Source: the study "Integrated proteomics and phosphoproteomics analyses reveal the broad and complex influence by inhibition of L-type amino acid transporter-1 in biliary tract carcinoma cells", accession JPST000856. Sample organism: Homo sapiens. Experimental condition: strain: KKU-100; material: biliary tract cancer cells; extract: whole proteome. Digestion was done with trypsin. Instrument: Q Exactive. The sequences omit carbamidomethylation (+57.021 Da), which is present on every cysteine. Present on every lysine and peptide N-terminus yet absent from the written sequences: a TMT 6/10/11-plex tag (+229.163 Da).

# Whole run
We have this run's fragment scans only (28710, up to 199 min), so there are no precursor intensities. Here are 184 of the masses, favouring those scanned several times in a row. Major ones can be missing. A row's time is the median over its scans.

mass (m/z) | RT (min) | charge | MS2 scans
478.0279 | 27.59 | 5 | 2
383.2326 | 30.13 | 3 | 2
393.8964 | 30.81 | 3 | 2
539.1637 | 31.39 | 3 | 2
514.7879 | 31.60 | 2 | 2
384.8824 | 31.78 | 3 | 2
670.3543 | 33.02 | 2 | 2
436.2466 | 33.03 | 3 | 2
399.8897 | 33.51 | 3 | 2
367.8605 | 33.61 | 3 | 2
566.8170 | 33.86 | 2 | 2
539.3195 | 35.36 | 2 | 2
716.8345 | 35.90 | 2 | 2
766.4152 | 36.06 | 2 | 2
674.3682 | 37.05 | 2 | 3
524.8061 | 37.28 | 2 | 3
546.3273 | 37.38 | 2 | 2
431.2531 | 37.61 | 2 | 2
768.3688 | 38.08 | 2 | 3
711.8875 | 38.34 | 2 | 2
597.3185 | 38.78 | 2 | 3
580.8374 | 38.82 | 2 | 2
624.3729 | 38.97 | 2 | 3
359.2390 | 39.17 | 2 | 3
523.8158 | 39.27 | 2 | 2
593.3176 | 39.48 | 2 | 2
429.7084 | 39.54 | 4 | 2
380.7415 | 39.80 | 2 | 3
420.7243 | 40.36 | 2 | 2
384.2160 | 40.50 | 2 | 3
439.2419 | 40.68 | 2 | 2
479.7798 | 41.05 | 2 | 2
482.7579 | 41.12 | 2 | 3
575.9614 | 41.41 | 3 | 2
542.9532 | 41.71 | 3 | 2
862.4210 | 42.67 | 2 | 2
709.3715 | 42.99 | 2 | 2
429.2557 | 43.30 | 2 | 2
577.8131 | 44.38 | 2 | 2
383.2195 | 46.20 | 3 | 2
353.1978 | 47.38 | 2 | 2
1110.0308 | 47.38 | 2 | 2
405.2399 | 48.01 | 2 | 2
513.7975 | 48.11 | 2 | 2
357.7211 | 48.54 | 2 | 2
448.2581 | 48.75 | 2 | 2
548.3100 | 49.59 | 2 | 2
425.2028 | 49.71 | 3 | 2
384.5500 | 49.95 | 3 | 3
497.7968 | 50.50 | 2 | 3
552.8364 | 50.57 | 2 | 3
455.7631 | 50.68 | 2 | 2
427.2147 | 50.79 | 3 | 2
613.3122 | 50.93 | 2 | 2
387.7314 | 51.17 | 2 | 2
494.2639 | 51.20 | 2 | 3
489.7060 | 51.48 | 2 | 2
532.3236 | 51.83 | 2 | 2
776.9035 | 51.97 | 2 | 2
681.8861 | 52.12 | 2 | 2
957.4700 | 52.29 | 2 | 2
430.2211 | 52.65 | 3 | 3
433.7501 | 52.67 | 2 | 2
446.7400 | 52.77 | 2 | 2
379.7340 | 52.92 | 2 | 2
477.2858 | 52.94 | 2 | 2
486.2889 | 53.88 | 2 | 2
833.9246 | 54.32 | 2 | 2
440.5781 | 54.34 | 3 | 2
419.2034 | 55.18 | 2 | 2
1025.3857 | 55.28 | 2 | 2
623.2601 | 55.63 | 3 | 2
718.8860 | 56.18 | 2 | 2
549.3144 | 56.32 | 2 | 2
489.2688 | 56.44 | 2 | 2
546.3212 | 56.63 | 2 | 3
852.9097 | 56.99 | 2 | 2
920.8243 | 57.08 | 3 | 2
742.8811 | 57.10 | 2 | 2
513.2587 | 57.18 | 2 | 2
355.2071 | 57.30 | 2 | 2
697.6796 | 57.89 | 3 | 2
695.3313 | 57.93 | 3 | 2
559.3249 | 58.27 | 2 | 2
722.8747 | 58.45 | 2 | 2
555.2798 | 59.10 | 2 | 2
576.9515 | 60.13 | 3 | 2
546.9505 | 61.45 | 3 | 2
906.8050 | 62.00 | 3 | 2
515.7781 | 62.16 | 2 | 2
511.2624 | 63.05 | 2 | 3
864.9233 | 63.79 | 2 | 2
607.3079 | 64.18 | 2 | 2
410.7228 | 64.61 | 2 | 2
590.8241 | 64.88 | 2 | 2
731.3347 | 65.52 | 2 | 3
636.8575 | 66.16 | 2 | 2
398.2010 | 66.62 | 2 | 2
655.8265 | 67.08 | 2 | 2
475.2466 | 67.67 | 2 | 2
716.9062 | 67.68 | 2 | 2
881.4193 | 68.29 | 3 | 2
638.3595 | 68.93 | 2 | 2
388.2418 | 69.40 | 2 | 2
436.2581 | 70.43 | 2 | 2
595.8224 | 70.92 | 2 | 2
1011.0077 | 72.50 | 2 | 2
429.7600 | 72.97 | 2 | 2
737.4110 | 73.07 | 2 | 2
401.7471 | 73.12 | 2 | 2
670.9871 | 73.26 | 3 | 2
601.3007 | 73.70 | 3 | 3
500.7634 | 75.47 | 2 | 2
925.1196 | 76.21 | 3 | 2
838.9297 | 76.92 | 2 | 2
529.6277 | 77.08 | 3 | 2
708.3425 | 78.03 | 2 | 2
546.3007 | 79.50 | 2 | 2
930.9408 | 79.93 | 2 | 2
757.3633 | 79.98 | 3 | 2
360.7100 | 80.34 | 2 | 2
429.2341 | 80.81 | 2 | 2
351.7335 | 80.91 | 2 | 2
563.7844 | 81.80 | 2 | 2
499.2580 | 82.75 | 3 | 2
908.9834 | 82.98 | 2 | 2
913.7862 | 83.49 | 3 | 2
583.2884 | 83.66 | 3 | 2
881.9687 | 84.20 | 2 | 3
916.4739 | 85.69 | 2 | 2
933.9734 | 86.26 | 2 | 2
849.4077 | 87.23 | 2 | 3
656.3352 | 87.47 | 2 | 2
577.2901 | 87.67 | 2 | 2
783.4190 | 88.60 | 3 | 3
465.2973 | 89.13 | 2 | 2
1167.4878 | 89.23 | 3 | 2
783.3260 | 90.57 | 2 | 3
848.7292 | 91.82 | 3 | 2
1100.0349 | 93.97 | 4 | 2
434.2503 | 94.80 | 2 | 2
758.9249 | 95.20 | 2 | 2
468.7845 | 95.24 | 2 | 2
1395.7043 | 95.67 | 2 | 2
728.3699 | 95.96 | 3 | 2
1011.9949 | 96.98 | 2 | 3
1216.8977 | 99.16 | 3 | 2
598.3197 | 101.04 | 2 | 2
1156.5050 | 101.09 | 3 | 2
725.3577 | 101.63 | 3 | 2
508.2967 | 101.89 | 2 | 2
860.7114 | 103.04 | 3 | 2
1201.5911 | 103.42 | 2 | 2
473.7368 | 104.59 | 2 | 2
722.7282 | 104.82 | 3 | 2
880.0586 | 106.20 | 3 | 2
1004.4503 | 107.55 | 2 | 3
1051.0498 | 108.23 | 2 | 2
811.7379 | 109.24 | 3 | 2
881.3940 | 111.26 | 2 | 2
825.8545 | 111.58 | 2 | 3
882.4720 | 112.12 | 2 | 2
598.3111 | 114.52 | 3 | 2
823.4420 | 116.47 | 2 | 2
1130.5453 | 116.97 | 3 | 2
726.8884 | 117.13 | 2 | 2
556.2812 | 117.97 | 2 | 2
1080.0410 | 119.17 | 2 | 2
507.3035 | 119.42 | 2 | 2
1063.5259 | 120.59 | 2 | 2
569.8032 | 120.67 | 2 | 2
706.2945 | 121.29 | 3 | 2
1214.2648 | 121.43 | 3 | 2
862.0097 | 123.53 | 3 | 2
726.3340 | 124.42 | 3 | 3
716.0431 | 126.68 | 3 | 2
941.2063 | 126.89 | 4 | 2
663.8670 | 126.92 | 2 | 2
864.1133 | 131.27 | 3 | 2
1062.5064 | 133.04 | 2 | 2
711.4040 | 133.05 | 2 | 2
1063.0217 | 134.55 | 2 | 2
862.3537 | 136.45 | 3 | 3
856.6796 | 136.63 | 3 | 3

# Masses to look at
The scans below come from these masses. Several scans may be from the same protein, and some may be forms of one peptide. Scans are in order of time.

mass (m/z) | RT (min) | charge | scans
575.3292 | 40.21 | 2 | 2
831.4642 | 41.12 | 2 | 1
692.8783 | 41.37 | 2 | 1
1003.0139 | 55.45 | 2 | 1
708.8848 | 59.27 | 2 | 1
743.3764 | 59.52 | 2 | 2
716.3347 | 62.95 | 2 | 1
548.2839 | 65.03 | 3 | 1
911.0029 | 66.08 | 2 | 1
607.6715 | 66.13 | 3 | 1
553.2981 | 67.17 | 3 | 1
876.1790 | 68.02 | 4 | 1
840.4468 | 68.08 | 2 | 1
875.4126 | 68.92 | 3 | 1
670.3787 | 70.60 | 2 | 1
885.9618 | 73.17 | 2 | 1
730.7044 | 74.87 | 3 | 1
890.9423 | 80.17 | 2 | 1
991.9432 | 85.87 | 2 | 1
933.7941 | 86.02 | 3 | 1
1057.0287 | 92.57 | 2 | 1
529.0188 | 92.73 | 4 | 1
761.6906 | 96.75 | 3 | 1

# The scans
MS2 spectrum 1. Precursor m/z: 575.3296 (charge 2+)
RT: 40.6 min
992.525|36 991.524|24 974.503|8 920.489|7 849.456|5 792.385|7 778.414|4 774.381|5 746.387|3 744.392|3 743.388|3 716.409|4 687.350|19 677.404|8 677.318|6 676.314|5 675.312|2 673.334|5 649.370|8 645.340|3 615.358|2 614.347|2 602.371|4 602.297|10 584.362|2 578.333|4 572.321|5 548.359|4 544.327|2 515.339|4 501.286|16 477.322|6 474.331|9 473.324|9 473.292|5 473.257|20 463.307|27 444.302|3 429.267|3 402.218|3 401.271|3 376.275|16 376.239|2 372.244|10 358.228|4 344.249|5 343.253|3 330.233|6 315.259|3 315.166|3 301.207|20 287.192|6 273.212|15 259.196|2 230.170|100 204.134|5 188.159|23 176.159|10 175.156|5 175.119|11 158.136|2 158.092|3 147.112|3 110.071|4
Labelled peaks:
  230.170 cleaved tag
  273.212 a1
  301.207 b1
  344.249 a2
  372.244 b2
  376.275 y1
  463.307 y2
  473.292 a3
  501.286 b3
  544.327 a4
  572.321 b4
  578.333 y3
  649.370 y4
  687.350 b5
  746.387 a6
  774.381 b6
  778.414 y5
  849.456 y6
Proposed sequence: AAEADSK
How sure: 99%
Other contenders: none found

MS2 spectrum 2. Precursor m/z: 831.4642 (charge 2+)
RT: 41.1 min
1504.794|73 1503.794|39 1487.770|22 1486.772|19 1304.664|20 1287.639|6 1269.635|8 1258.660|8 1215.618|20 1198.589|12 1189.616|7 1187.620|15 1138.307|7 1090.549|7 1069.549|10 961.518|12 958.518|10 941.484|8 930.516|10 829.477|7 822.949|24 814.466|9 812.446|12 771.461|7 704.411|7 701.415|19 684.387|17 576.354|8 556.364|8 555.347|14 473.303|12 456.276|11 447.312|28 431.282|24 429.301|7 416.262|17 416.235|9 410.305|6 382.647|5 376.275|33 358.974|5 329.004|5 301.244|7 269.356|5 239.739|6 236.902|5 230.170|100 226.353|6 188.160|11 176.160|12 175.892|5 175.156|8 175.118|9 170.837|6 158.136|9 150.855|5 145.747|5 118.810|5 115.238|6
Labelled peaks:
  230.170 cleaved tag
  376.275 y1
  429.301 y2-H2O
  447.312 y2
  456.276 b2-NH3
  473.303 b2
  555.347 b3-NH3
  576.354 y3
  684.387 b4-NH3
  701.415 b4
  704.411 y4
  812.446 b5-NH3
  822.949 p-NH3++
  829.477 b5
  930.516 a6
  941.484 b6-NH3
  958.518 b6
  961.518 y6
  1069.549 b7-NH3
  1090.549 y7
  1187.620 a8
  1189.616 y8
  1198.589 b8-NH3
  1215.618 b8
  1269.635 b9-NH3
Proposed sequence: SRVEQEQEAK
How sure: 99%
Other contenders: none found

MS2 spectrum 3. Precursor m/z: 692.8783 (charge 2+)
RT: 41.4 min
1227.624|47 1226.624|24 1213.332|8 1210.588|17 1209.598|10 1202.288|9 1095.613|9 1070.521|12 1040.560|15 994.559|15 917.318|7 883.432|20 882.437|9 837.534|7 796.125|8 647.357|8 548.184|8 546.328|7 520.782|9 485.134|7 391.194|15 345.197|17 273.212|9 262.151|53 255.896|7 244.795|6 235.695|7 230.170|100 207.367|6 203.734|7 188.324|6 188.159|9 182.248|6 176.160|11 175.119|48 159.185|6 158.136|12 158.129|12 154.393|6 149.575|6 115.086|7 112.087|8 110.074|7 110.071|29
Labelled peaks:
  112.087 imm. R-NH3
  175.119 y1
  230.170 cleaved tag
  262.151 y2
  345.197 b1
  391.194 y3
  520.782 y6++
  994.559 b4
  1040.560 y6
Proposed sequence: DKYEESR
How sure: 55%
Other contenders: none found

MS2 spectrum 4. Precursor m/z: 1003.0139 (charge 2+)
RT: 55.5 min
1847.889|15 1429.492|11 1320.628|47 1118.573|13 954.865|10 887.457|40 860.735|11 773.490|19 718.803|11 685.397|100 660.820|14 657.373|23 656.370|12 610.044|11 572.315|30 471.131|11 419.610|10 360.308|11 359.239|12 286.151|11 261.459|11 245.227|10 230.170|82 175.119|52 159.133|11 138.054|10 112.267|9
Labelled peaks:
  175.119 y1
  230.170 cleaved tag
  286.151 y2-NH3
  572.315 y5
  660.820 b8++
  685.397 y6
  773.490 b3
  887.457 y8
  1118.573 b6
  1320.628 b8
Proposed sequence: AKDDDDSDIPTAQR
How sure: 90%
Other contenders: none found

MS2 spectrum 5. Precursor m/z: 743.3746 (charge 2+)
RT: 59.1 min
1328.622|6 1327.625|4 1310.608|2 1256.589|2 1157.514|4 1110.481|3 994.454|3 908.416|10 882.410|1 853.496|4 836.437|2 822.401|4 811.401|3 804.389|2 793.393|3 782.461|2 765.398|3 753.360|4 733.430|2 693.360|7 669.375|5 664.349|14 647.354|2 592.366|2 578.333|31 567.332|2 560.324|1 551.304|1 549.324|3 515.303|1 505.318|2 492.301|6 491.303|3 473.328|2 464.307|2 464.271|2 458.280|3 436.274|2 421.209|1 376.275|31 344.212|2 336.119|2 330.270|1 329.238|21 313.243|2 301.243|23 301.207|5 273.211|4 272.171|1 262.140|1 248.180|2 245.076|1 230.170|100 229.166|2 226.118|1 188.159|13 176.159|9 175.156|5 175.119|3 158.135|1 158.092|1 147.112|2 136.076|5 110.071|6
Labelled peaks:
  136.076 imm. Y
  230.170 cleaved tag
  245.076 int DE
  301.243 a1
  329.238 b1
  336.119 int YGD
  376.275 y1
  464.307 a2
  491.303 y2
  492.301 b2
  549.324 b3
  560.324 y3-H2O
  578.333 y3
  664.349 b4
  693.360 y4
  765.398 a5
  793.393 b5
  804.389 y5-H2O
  822.401 y5
  908.416 b6
  994.454 y7
  1110.481 b8
  1157.514 y8
Proposed sequence: VYGDEN[Deamidated]SDK
How sure: 99%
Other contenders: none found

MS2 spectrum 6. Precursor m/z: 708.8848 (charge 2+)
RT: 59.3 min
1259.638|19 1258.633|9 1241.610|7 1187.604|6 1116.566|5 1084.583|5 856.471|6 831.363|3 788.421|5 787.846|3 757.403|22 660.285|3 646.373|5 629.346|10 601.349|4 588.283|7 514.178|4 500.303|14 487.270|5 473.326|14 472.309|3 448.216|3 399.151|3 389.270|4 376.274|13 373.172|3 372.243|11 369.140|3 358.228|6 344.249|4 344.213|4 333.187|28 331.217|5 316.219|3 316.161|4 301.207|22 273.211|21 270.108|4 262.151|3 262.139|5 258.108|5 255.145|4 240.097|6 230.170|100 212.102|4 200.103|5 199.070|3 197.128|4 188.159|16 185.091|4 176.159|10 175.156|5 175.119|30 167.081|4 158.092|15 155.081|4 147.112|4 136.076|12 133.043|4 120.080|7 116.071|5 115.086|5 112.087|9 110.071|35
Labelled peaks:
  112.087 imm. R-NH3
  158.092 y1-NH3
  175.119 y1
  230.170 cleaved tag
  262.151 y2
  273.211 a1
  301.207 b1
  316.161 y3-NH3
  333.187 y3
  344.249 a2
  372.243 b2
  448.216 y4
  472.309 a3
  500.303 b3
  601.349 a4
  629.346 b4
  757.403 b5
  788.421 y7
  856.471 b6
  1084.583 b8
  1116.566 y10
Proposed sequence: AAQEQVLN[Deamidated]ASR
How sure: 99%
Other contenders: none found

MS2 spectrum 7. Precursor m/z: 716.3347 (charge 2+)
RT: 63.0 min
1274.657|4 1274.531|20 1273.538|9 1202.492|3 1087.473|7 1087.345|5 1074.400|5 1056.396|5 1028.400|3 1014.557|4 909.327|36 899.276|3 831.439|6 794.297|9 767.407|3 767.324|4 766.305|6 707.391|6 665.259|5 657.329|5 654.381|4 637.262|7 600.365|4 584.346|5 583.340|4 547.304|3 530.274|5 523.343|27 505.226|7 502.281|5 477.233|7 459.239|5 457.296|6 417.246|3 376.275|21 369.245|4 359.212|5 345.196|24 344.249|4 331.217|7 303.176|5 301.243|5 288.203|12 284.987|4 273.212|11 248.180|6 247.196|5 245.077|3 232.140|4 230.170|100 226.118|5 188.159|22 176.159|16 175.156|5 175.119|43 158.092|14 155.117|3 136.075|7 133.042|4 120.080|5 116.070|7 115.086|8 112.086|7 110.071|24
Labelled peaks:
  120.080 imm. F
  133.042 imm. C(cam)
  230.170 cleaved tag
  345.196 b1
  376.275 y1
  477.233 a2
  505.226 b2
  523.343 y2
  637.262 a3
  665.259 b3
  766.305 a4
  767.407 y4
  794.297 b4
  909.327 b5
  1028.400 a6
  1056.396 b6
  1087.473 y6
Proposed sequence: DCCEDFK
How sure: 99%
Other contenders: none found

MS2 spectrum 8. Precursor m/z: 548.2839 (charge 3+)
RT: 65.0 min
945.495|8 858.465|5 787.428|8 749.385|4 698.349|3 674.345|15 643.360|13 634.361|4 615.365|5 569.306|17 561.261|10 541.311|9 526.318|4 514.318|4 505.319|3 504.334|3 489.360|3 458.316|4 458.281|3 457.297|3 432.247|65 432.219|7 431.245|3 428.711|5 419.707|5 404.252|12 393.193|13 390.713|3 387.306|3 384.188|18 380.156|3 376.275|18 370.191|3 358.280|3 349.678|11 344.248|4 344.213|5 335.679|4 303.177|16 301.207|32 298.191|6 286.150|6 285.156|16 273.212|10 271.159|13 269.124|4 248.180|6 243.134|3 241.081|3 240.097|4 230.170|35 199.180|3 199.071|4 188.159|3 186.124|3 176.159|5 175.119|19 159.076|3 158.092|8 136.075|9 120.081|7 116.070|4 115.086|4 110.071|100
Labelled peaks:
  110.071 imm. H
  158.092 y1-NH3
  159.076 int SA
  175.119 y1
  230.170 cleaved tag
  243.134 int LE
  273.212 a1
  285.156 b3++
  286.150 y2-NH3
  301.207 b1
  303.177 y2
  349.678 b4++
  384.188 b5-H2O++
  393.193 b5++
  404.252 a2
  419.707 b6-H2O++
  428.711 b6++
  432.219 y3
  432.247 b2
  541.311 a3
  561.261 y4
  569.306 b3
  674.345 y5
  698.349 b4
  787.428 y6
  858.465 y7
  945.495 y8
Proposed sequence: AMHESALLEEQR
How sure: 99%
Other contenders: none found

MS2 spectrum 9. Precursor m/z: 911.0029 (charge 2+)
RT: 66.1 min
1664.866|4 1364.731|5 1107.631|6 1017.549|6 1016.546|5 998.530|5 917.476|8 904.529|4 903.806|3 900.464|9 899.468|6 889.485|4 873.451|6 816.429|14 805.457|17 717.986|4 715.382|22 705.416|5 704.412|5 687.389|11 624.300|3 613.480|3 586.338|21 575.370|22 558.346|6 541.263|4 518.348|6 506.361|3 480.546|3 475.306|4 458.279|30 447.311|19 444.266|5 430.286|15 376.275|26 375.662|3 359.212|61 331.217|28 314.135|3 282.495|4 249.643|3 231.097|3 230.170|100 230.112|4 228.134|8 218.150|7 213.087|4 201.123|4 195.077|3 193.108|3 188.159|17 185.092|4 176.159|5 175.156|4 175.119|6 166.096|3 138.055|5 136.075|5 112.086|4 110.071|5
Labelled peaks:
  201.123 int TV
  213.087 int ET-H2O
  228.134 int VQ
  230.170 cleaved tag
  231.097 int ET
  331.217 a1
  359.212 b1
  376.275 y1
  430.286 a2
  447.311 y2
  458.279 b2
  518.348 y3
  558.346 a3
  575.370 y4
  586.338 b3
  687.389 y5-NH3
  704.412 y5
  715.382 b4
  805.457 y6
  816.429 b5
  889.485 a6
  899.468 b6-H2O
  904.529 y7
  917.476 b6
  998.530 b7-H2O
  1016.546 b7
  1017.549 b7 isotope
Proposed sequence: EVQETTVTEGAAK
How sure: 99%
Other contenders: none found

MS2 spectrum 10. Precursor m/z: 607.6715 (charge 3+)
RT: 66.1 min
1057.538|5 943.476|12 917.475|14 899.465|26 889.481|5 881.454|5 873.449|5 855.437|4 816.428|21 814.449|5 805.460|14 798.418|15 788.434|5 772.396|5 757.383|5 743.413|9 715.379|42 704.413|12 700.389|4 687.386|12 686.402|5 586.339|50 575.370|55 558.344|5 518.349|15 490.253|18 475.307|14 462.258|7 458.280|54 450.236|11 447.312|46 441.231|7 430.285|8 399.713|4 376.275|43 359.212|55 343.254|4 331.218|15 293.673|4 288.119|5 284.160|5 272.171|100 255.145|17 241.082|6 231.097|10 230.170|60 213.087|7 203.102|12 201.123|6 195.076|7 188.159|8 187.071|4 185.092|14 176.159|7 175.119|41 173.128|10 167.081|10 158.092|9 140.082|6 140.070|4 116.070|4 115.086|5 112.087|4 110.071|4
The same neutral mass as scan 9, in a different charge state and at about the same time. Recurring here: that scan's b5, b6, y1, y2, y3, y4, y5 and y6.
Labelled peaks:
  173.128 int TV-CO
  185.092 int TT-H2O
  187.071 int EG
  201.123 int TV
  203.102 int TT
  213.087 int ET-H2O
  230.170 cleaved tag
  231.097 int ET
  288.119 int TEG
  331.218 a1
  359.212 b1
  376.275 y1
  430.285 a2
  447.312 y2
  458.280 b2
  518.349 y3
  558.344 a3
  575.370 y4
  586.339 b3
  686.402 y5-H2O
  687.386 y5-NH3
  704.413 y5
  715.379 b4
  788.434 y6-NH3
  798.418 b5-H2O
  805.460 y6
  816.428 b5
  889.481 a6
  899.465 b6-H2O
  917.475 b6
Proposed sequence: EVQETTVTEGAAK
How sure: 99%
Other contenders: none found

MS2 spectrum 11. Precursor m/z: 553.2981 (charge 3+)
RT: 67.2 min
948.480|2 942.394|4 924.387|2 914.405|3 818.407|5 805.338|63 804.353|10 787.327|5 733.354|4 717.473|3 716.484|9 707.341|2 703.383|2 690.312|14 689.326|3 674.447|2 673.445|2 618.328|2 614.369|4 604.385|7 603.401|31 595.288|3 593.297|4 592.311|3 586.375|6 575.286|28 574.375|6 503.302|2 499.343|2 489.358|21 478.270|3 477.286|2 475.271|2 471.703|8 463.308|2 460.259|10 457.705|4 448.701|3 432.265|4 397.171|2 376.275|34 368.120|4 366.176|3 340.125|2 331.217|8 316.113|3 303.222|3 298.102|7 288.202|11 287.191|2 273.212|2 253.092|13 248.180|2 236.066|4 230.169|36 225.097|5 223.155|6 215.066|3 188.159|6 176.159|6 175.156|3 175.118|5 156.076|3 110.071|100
Labelled peaks:
  110.071 imm. H
  225.097 int DH-CO
  230.169 cleaved tag
  253.092 int DH
  303.222 a1
  331.217 b1
  366.176 int DHI
  368.120 int N[Deamidated]DH
  376.275 y1
  432.265 a2
  460.259 b2
  471.703 b6++
  489.358 y2
  575.286 b3
  586.375 y3-NH3
  603.401 y3
  690.312 b4
  716.484 y4
  787.327 b5-H2O
  805.338 b5
  914.405 a6
  924.387 b6-H2O
  942.394 b6
Proposed sequence: TEN[Deamidated]N[Deamidated]DHINLK
How sure: 99%
Other contenders: none found

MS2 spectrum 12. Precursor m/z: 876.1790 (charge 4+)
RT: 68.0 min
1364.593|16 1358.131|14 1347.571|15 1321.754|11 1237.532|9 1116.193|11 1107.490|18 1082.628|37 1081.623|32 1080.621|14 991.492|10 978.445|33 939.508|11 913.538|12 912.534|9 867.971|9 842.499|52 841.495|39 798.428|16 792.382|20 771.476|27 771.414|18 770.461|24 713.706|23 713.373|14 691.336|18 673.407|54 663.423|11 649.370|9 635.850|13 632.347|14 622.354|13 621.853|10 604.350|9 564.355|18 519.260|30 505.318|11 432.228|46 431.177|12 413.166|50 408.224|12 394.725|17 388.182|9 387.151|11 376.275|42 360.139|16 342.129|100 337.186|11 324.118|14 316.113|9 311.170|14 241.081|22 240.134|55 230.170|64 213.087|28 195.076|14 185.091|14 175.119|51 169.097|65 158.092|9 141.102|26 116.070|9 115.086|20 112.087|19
Labelled peaks:
  112.087 imm. R-NH3
  158.092 y1-NH3
  175.119 y1
  230.170 cleaved tag
  316.113 int EEG
  387.151 int QEE
  388.182 y3-NH3
  394.725 b5++
  432.228 b2
  519.260 b3
  604.350 a4
  632.347 b4
  635.850 b10++
  691.336 y6
  713.373 b18+++
  713.706 b18+++ isotope
  771.414 b5-NH3
  792.382 y7
  798.428 b13++
  867.971 b14-NH3++
  939.508 b7-NH3
  978.445 y9
  1107.490 y10
  1347.571 y12-NH3
  1364.593 y12
Proposed sequence: SDSIRPALNSPVERPSSDQEEGETSAQTER
How sure: 90%
Other contenders: none found

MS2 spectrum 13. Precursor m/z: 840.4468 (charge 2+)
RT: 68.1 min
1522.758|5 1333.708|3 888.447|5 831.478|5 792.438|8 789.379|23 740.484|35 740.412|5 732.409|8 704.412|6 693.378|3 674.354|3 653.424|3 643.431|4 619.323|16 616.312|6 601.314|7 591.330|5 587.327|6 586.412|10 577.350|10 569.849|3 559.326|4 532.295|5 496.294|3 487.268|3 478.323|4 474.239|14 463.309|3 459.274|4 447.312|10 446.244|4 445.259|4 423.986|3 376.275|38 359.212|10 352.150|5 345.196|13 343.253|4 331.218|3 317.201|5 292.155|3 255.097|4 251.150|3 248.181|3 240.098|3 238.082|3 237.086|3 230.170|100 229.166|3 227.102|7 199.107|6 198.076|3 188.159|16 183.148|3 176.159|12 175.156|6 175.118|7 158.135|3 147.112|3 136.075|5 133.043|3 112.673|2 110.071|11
Labelled peaks:
  230.170 cleaved tag
  317.201 a1
  345.196 b1
  376.275 y1
  446.244 a2
  463.309 y2
  474.239 b2
  559.326 a3
  577.350 y4
  587.327 b3
  674.354 b4
  789.379 b5
  792.438 y6
  888.447 b6
Proposed sequence: DELSDVSQGGSK
How sure: 99%
Other contenders: none found

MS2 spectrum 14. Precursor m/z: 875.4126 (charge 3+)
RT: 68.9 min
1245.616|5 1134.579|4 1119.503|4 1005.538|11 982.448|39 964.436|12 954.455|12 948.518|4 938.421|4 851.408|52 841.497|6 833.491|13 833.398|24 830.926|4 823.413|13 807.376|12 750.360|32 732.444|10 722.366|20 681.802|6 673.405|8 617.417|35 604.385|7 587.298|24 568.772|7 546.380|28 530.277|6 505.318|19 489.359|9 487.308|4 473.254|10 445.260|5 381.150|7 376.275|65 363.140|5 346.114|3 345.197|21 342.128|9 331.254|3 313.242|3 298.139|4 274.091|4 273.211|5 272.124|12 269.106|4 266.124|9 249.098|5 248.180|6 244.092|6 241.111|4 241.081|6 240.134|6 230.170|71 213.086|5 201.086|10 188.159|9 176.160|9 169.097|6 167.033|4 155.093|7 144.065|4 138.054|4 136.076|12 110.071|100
Labelled peaks:
  110.071 imm. H
  136.076 imm. Y
  230.170 cleaved tag
  241.111 int MH-CO
  244.092 int QD
  266.124 int HQ
  269.106 int MH
  345.197 b1
  376.275 y1
  381.150 int HQD
  445.260 a2
  473.254 b2
  489.359 y2
  530.277 b3
  546.380 y3
  587.298 b4
  617.417 y4
  681.802 b10++
  722.366 a5
  732.444 y5
  750.360 b5
  823.413 a6
  833.398 b6-H2O
  833.491 y6
  851.408 b6
  948.518 y7
  954.455 a7
  964.436 b7-H2O
  982.448 b7
  1005.538 y8
  1119.503 b8
  1134.579 y9
  1245.616 y10-NH3
Proposed sequence: DQGGYTMHQDQEGDTDAGLK
How sure: 99%
Other contenders: none found

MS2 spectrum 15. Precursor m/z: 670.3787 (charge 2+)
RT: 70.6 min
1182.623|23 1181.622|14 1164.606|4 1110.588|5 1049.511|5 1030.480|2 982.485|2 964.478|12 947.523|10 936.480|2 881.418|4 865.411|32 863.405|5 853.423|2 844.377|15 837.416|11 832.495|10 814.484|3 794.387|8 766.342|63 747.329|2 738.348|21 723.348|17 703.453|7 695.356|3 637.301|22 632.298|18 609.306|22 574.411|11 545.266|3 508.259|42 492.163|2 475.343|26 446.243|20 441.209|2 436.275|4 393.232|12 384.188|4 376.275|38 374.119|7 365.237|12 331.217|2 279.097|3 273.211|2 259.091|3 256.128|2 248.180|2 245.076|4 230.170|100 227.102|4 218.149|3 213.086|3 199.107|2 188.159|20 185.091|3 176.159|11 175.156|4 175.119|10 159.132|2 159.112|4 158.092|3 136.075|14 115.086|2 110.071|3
Labelled peaks:
  136.075 imm. Y
  230.170 cleaved tag
  245.076 int DE
  259.091 int EE
  365.237 a1
  374.119 int DEE
  376.275 y1
  393.232 b1
  475.343 y2
  508.259 b2
  574.411 y3
  609.306 a3
  637.301 b3
  703.453 y4
  738.348 a4
  766.342 b4
  814.484 y5-H2O
  832.495 y5
  837.416 a5
  865.411 b5
  936.480 a6
  947.523 y6
  964.478 b6
Proposed sequence: YDEEVVK
How sure: 99%
Other contenders: none found
Likely also present: TDYNASVSVPDSSGPER (3+, m/z 670.66): y1 175.119, b2 446.243, y5 545.266, y6 632.298, b4 723.348, y7 747.329, b5 794.387, y8 844.377, b6 881.418, y10 1030.480

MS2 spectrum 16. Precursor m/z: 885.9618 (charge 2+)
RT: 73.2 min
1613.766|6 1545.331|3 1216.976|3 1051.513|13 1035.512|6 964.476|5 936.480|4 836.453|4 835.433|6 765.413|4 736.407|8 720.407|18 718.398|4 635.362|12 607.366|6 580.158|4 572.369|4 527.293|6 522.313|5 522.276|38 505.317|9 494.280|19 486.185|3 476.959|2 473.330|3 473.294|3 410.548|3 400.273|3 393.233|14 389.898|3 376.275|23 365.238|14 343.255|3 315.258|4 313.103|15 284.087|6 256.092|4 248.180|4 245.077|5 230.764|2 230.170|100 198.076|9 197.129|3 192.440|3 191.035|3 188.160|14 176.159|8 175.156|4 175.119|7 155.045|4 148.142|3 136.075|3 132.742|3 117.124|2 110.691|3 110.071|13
Labelled peaks:
  136.075 imm. Y
  230.170 cleaved tag
  245.077 int ED
  365.238 a1
  376.275 y1
  393.233 b1
  494.280 a2
  505.317 y2
  522.276 b2
  607.366 a3
  635.362 b3
  718.398 b4-H2O
  720.407 y4
  736.407 b4
  835.433 y5
  936.480 b6
  964.476 y6
  1035.512 y7
  1051.513 b7
Proposed sequence: YEITAEDSQEK
How sure: 99%
Other contenders: none found

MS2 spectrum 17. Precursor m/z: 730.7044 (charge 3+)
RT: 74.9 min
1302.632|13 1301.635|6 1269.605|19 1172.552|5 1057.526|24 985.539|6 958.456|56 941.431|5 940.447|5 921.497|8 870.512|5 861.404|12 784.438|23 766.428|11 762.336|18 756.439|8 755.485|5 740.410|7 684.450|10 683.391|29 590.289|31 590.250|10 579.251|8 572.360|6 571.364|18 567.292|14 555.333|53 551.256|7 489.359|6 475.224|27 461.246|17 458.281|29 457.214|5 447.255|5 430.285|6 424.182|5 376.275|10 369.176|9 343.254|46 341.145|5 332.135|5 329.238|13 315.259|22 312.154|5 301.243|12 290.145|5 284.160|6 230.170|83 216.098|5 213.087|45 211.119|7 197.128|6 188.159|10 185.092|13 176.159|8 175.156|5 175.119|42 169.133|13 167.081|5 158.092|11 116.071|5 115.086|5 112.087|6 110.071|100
Labelled peaks:
  110.071 imm. H
  112.087 imm. R-NH3
  158.092 y1-NH3
  169.133 int VP-CO
  175.119 y1
  185.092 int PN[Deamidated]-CO
  197.128 int VP
  213.087 int PN[Deamidated]
  216.098 int SQ
  230.170 cleaved tag
  312.154 int PDV
  315.259 a1
  341.145 int PN[Deamidated]Q
  343.254 b1
  369.176 int PVGD
  461.246 y4
  555.333 b3
  567.292 b8++
  579.251 int PN[Deamidated]QTH
  590.289 y5
  683.391 b4
  756.439 a5
  762.336 y7
  766.428 b5-H2O
  784.438 b5
  861.404 y8
  921.497 b6
  940.447 y9-H2O
  941.431 y9-NH3
  958.456 y9
  1057.526 y10
  1172.552 y11
  1269.605 y12
Proposed sequence: LPN[Deamidated]QTHPDVPVGDESQAR
How sure: 98%
Other contenders: none found

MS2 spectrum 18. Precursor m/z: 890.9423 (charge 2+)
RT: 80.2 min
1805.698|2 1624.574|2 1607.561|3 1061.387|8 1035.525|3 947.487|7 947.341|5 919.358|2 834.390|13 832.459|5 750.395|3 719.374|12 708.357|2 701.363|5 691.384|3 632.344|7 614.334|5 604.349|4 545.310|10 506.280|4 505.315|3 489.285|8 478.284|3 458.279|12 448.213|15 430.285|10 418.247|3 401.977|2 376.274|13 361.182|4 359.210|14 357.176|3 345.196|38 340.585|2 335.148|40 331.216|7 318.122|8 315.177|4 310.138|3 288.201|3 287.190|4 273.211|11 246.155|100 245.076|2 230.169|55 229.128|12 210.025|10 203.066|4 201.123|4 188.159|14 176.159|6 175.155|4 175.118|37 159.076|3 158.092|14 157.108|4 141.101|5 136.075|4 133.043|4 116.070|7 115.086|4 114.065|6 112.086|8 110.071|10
Labelled peaks:
  112.086 imm. R-NH3
  157.108 y1-H2O
  158.092 y1-NH3
  175.118 y1
  201.123 int IS
  203.066 int N[Deamidated]S
  229.128 y2-NH3
  230.169 cleaved tag
  246.155 y2
  345.196 b1
  361.182 y3
  430.285 a2
  448.213 y4
  458.279 b2
  545.310 b3
  604.349 a4
  614.334 b4-H2O
  632.344 b4
  691.384 a5
  701.363 b5-H2O
  719.374 b5
  832.459 b6
  834.390 y8
  947.487 b7
Proposed sequence: DISSSLN[Deamidated]SLADSN[Deamidated]AR
How sure: 99%
Other contenders: none found

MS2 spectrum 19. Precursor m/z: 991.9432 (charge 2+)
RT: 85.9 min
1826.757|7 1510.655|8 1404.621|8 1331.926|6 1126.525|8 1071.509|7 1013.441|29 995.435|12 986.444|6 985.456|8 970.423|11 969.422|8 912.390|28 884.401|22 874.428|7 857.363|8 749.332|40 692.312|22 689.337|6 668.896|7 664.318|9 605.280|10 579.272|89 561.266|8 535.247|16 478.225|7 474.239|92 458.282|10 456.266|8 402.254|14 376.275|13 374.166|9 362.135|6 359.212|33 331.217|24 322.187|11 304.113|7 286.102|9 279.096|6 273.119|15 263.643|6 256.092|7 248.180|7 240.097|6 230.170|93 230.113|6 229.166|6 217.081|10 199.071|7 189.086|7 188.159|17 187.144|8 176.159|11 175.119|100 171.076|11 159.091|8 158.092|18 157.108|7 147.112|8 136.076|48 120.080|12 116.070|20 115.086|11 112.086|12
Labelled peaks:
  112.086 imm. R-NH3
  136.076 imm. Y
  157.108 y1-H2O
  158.092 y1-NH3
  171.076 int TS-H2O
  175.119 y1
  189.086 int TS
  199.071 int DT-H2O
  217.081 int DT
  230.170 cleaved tag
  273.119 y2-NH3
  279.096 int YD
  286.102 int DTS-H2O
  304.113 int DTS
  331.217 a1
  359.212 b1
  374.166 y3-NH3
  474.239 b2
  478.225 y4
  561.266 y5-H2O
  579.272 y5
  605.280 b3
  664.318 a4
  692.312 b4
  749.332 b5
  857.363 y7
  884.401 a6
  912.390 b6
  995.435 b7-H2O
  1013.441 b7
  1126.525 b8
  1404.621 b10
Proposed sequence: EDMSGYTIYDTSTDR
How sure: 99%
Other contenders: none found

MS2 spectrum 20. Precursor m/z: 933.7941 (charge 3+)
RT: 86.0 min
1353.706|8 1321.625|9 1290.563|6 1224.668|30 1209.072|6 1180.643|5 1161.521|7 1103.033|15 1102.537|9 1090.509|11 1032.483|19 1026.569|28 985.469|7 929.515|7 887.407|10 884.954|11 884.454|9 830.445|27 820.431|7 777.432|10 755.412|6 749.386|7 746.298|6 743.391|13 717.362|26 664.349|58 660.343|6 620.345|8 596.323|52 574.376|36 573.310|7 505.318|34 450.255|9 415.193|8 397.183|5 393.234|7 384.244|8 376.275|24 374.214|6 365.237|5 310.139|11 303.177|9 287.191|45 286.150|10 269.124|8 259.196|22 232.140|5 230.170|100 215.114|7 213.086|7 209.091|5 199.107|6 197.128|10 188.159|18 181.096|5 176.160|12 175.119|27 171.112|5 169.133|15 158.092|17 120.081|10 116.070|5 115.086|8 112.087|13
Labelled peaks:
  112.087 imm. R-NH3
  120.081 imm. F
  158.092 y1-NH3
  169.133 int PV-CO
  171.112 int LG
  175.119 y1
  181.096 int PT-H2O
  197.128 int PV
  199.107 int PT
  213.086 int PD
  215.114 y2-NH3
  230.170 cleaved tag
  232.140 y2
  259.196 a1
  286.150 y3-NH3
  287.191 b1
  303.177 y3
  310.139 int PPD
  374.214 y4
  384.244 b2
  397.183 int EER-H2O
  415.193 int EER
  573.310 y7
  596.323 b4
  660.343 y8
  717.362 y9
  743.391 b5
  755.412 y16++
  830.445 y10
  884.454 y18++
  884.954 y18++ isotope
  887.407 b14++
  929.515 y11
  985.469 b16++
  1026.569 y12
  1032.483 b8
  1102.537 y22++
  1103.033 y22++ isotope
  1161.521 b9
  1224.668 y14
  1290.563 b10
  1353.706 y15
Proposed sequence: GPPDFSSDEEREPTPVLGSGAAAAGR
How sure: 99%
Other contenders: none found

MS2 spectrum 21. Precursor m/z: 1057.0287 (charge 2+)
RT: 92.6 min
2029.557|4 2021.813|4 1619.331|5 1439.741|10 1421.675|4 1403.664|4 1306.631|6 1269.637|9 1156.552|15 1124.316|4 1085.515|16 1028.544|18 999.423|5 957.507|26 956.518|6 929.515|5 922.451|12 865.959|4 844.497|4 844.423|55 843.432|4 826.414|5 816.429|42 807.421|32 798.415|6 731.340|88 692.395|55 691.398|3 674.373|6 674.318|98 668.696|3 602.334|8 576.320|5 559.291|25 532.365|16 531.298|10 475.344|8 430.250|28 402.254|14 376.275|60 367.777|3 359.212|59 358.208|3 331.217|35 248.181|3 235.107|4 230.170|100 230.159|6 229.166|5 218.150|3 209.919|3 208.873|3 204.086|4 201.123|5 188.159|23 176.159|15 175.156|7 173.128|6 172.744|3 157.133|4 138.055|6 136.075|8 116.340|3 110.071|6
Labelled peaks:
  136.075 imm. Y
  230.170 cleaved tag
  235.107 int AY
  331.217 a1
  359.212 b1
  376.275 y1
  402.254 a2
  430.250 b2
  475.344 y2
  531.298 a3
  532.365 y3
  559.291 b3
  674.318 b4
  692.395 y4
  731.340 b5
  807.421 y5
  816.429 a6
  826.414 b6-H2O
  844.423 b6
  922.451 y6
  929.515 a7
  957.507 b7
  1028.544 b8
  1085.515 y7
  1156.552 y8
  1269.637 y9
  1306.631 b10
  1439.741 y11
Proposed sequence: EAEDGIIAYDDCGVK
How sure: 99%
Other contenders: none found

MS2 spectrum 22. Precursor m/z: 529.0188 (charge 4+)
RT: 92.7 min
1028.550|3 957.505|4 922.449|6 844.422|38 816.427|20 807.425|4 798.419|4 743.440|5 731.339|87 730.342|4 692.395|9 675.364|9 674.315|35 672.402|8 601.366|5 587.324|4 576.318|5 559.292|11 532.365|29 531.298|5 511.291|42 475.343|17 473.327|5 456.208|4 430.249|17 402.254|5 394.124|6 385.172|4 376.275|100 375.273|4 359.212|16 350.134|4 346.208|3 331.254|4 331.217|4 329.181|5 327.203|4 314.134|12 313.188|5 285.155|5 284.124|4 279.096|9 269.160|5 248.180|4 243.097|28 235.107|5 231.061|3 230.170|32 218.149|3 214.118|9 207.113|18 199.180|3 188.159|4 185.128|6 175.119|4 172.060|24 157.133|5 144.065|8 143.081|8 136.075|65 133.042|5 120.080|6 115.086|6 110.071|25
The same neutral mass as scan 21, in a different charge state and at about the same time. Shared peaks include scan 21's b7, b8, y1, y2, y3, y4, y5 and y6.
Labelled peaks:
  133.042 imm. C(cam)
  136.075 imm. Y
  157.133 int IA-CO
  185.128 int IA
  207.113 int AY-CO
  230.170 cleaved tag
  231.061 int DD
  235.107 int AY
  279.096 int YD
  331.217 a1
  350.134 int AYD
  359.212 b1
  376.275 y1
  394.124 int YDD
  402.254 a2
  430.249 b2
  475.343 y2
  531.298 a3
  532.365 y3
  559.292 b3
  674.315 b4
  675.364 y4-NH3
  692.395 y4
  731.339 b5
  807.425 y5
  816.427 a6
  844.422 b6
  922.449 y6
  957.505 b7
  1028.550 b8
Proposed sequence: EAEDGIIAYDDCGVK
How sure: 99%
Other contenders: none found

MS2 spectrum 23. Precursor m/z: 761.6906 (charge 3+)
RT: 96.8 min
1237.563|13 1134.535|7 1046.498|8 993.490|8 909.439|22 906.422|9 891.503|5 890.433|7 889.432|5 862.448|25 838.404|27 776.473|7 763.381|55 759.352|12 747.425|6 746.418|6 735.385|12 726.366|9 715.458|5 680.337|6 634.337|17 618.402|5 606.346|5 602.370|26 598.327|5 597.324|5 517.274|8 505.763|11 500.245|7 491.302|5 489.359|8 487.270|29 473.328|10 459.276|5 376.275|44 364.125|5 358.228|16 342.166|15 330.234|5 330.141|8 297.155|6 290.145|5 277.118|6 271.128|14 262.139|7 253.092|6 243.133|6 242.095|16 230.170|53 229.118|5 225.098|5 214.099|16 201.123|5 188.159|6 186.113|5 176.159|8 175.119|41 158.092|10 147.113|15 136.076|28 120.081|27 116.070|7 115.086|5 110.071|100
Labelled peaks:
  110.071 imm. H
  120.081 imm. F
  136.076 imm. Y
  158.092 y1-NH3
  175.119 y1
  201.123 int EV-CO
  225.098 int DH-CO
  229.118 int EV
  230.170 cleaved tag
  253.092 int DH
  277.118 int EF
  290.145 y2
  330.141 y3-NH3
  330.234 a1
  358.228 b1
  459.276 a2
  487.270 b2
  500.245 y5-NH3
  517.274 y5
  606.346 a3
  634.337 b3
  680.337 y6
  735.385 a4
  763.381 b4
  838.404 y8
  862.448 b5
  909.439 y9
  993.490 b6
  1046.498 y10
  1237.563 b8
Proposed sequence: QEFEVMEDHAGTYGLGDR
How sure: 99%
Other contenders: none found

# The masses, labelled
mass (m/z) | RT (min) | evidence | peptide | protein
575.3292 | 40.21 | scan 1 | AAEADSK | MTA2
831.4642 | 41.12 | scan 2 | SRVEQEQEAK | RANBP3
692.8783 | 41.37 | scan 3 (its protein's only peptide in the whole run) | DKYEESR (uncertain) | TACC2, if the peptide is right (rests on one peptide)
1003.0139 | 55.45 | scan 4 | AKDDDDSDIPTAQR | SPAG9
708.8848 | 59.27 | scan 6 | AAQEQVLN[Deamidated]ASR | DNAJC2
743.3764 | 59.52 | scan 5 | VYGDEN[Deamidated]SDK | SPAG9
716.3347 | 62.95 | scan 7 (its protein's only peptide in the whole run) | DCCEDFK | ZMYM3 (rests on one peptide)
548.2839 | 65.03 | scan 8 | AMHESALLEEQR | NCOR1
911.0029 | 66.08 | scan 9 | EVQETTVTEGAAK | TRMT1
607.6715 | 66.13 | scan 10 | EVQETTVTEGAAK | TRMT1
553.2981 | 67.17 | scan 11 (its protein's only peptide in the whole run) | TEN[Deamidated]N[Deamidated]DHINLK | SUMO2 (rests on one peptide)
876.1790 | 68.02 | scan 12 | SDSIRPALNSPVERPSSDQEEGETSAQTER | AMFR
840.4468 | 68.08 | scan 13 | DELSDVSQGGSK | SPAG9
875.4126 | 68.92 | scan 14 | DQGGYTMHQDQEGDTDAGLK | MAPT
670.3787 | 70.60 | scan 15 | YDEEVVK | SPAG9 (or a close relative)
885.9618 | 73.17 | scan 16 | YEITAEDSQEK | PHAX
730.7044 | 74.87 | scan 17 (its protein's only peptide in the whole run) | LPN[Deamidated]QTHPDVPVGDESQAR | SARS2 (rests on one peptide)
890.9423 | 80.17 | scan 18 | DISSSLN[Deamidated]SLADSN[Deamidated]AR | MTA2
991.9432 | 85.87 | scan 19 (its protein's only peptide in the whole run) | EDMSGYTIYDTSTDR | ISG20 (rests on one peptide)
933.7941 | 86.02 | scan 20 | GPPDFSSDEEREPTPVLGSGAAAAGR | TMPO
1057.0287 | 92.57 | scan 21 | EAEDGIIAYDDCGVK | CSDE1
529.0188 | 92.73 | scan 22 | EAEDGIIAYDDCGVK | CSDE1
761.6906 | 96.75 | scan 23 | QEFEVMEDHAGTYGLGDR | MAPT

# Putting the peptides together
- Scans 1 and 18: 2 peptides of Metastasis-associated protein MTA2 (MTA2, O94776). These scans cover residues 50-64 and 324-330 of its 668 residues.
- Scans 4, 5, 13 and 15: 4 peptides of C-Jun-amino-terminal kinase-interacting protein 4 (SPAG9, O60271). These scans cover residues 42-48, 262-273, 487-500 and 1192-1200 of its 1321 residues. 1 of the peptides could also come from a close relative.
- Scans 14 and 23: 2 peptides of Microtubule-associated protein tau (MAPT, P10636). These scans cover residues 6-23 and 25-44 of its 758 residues.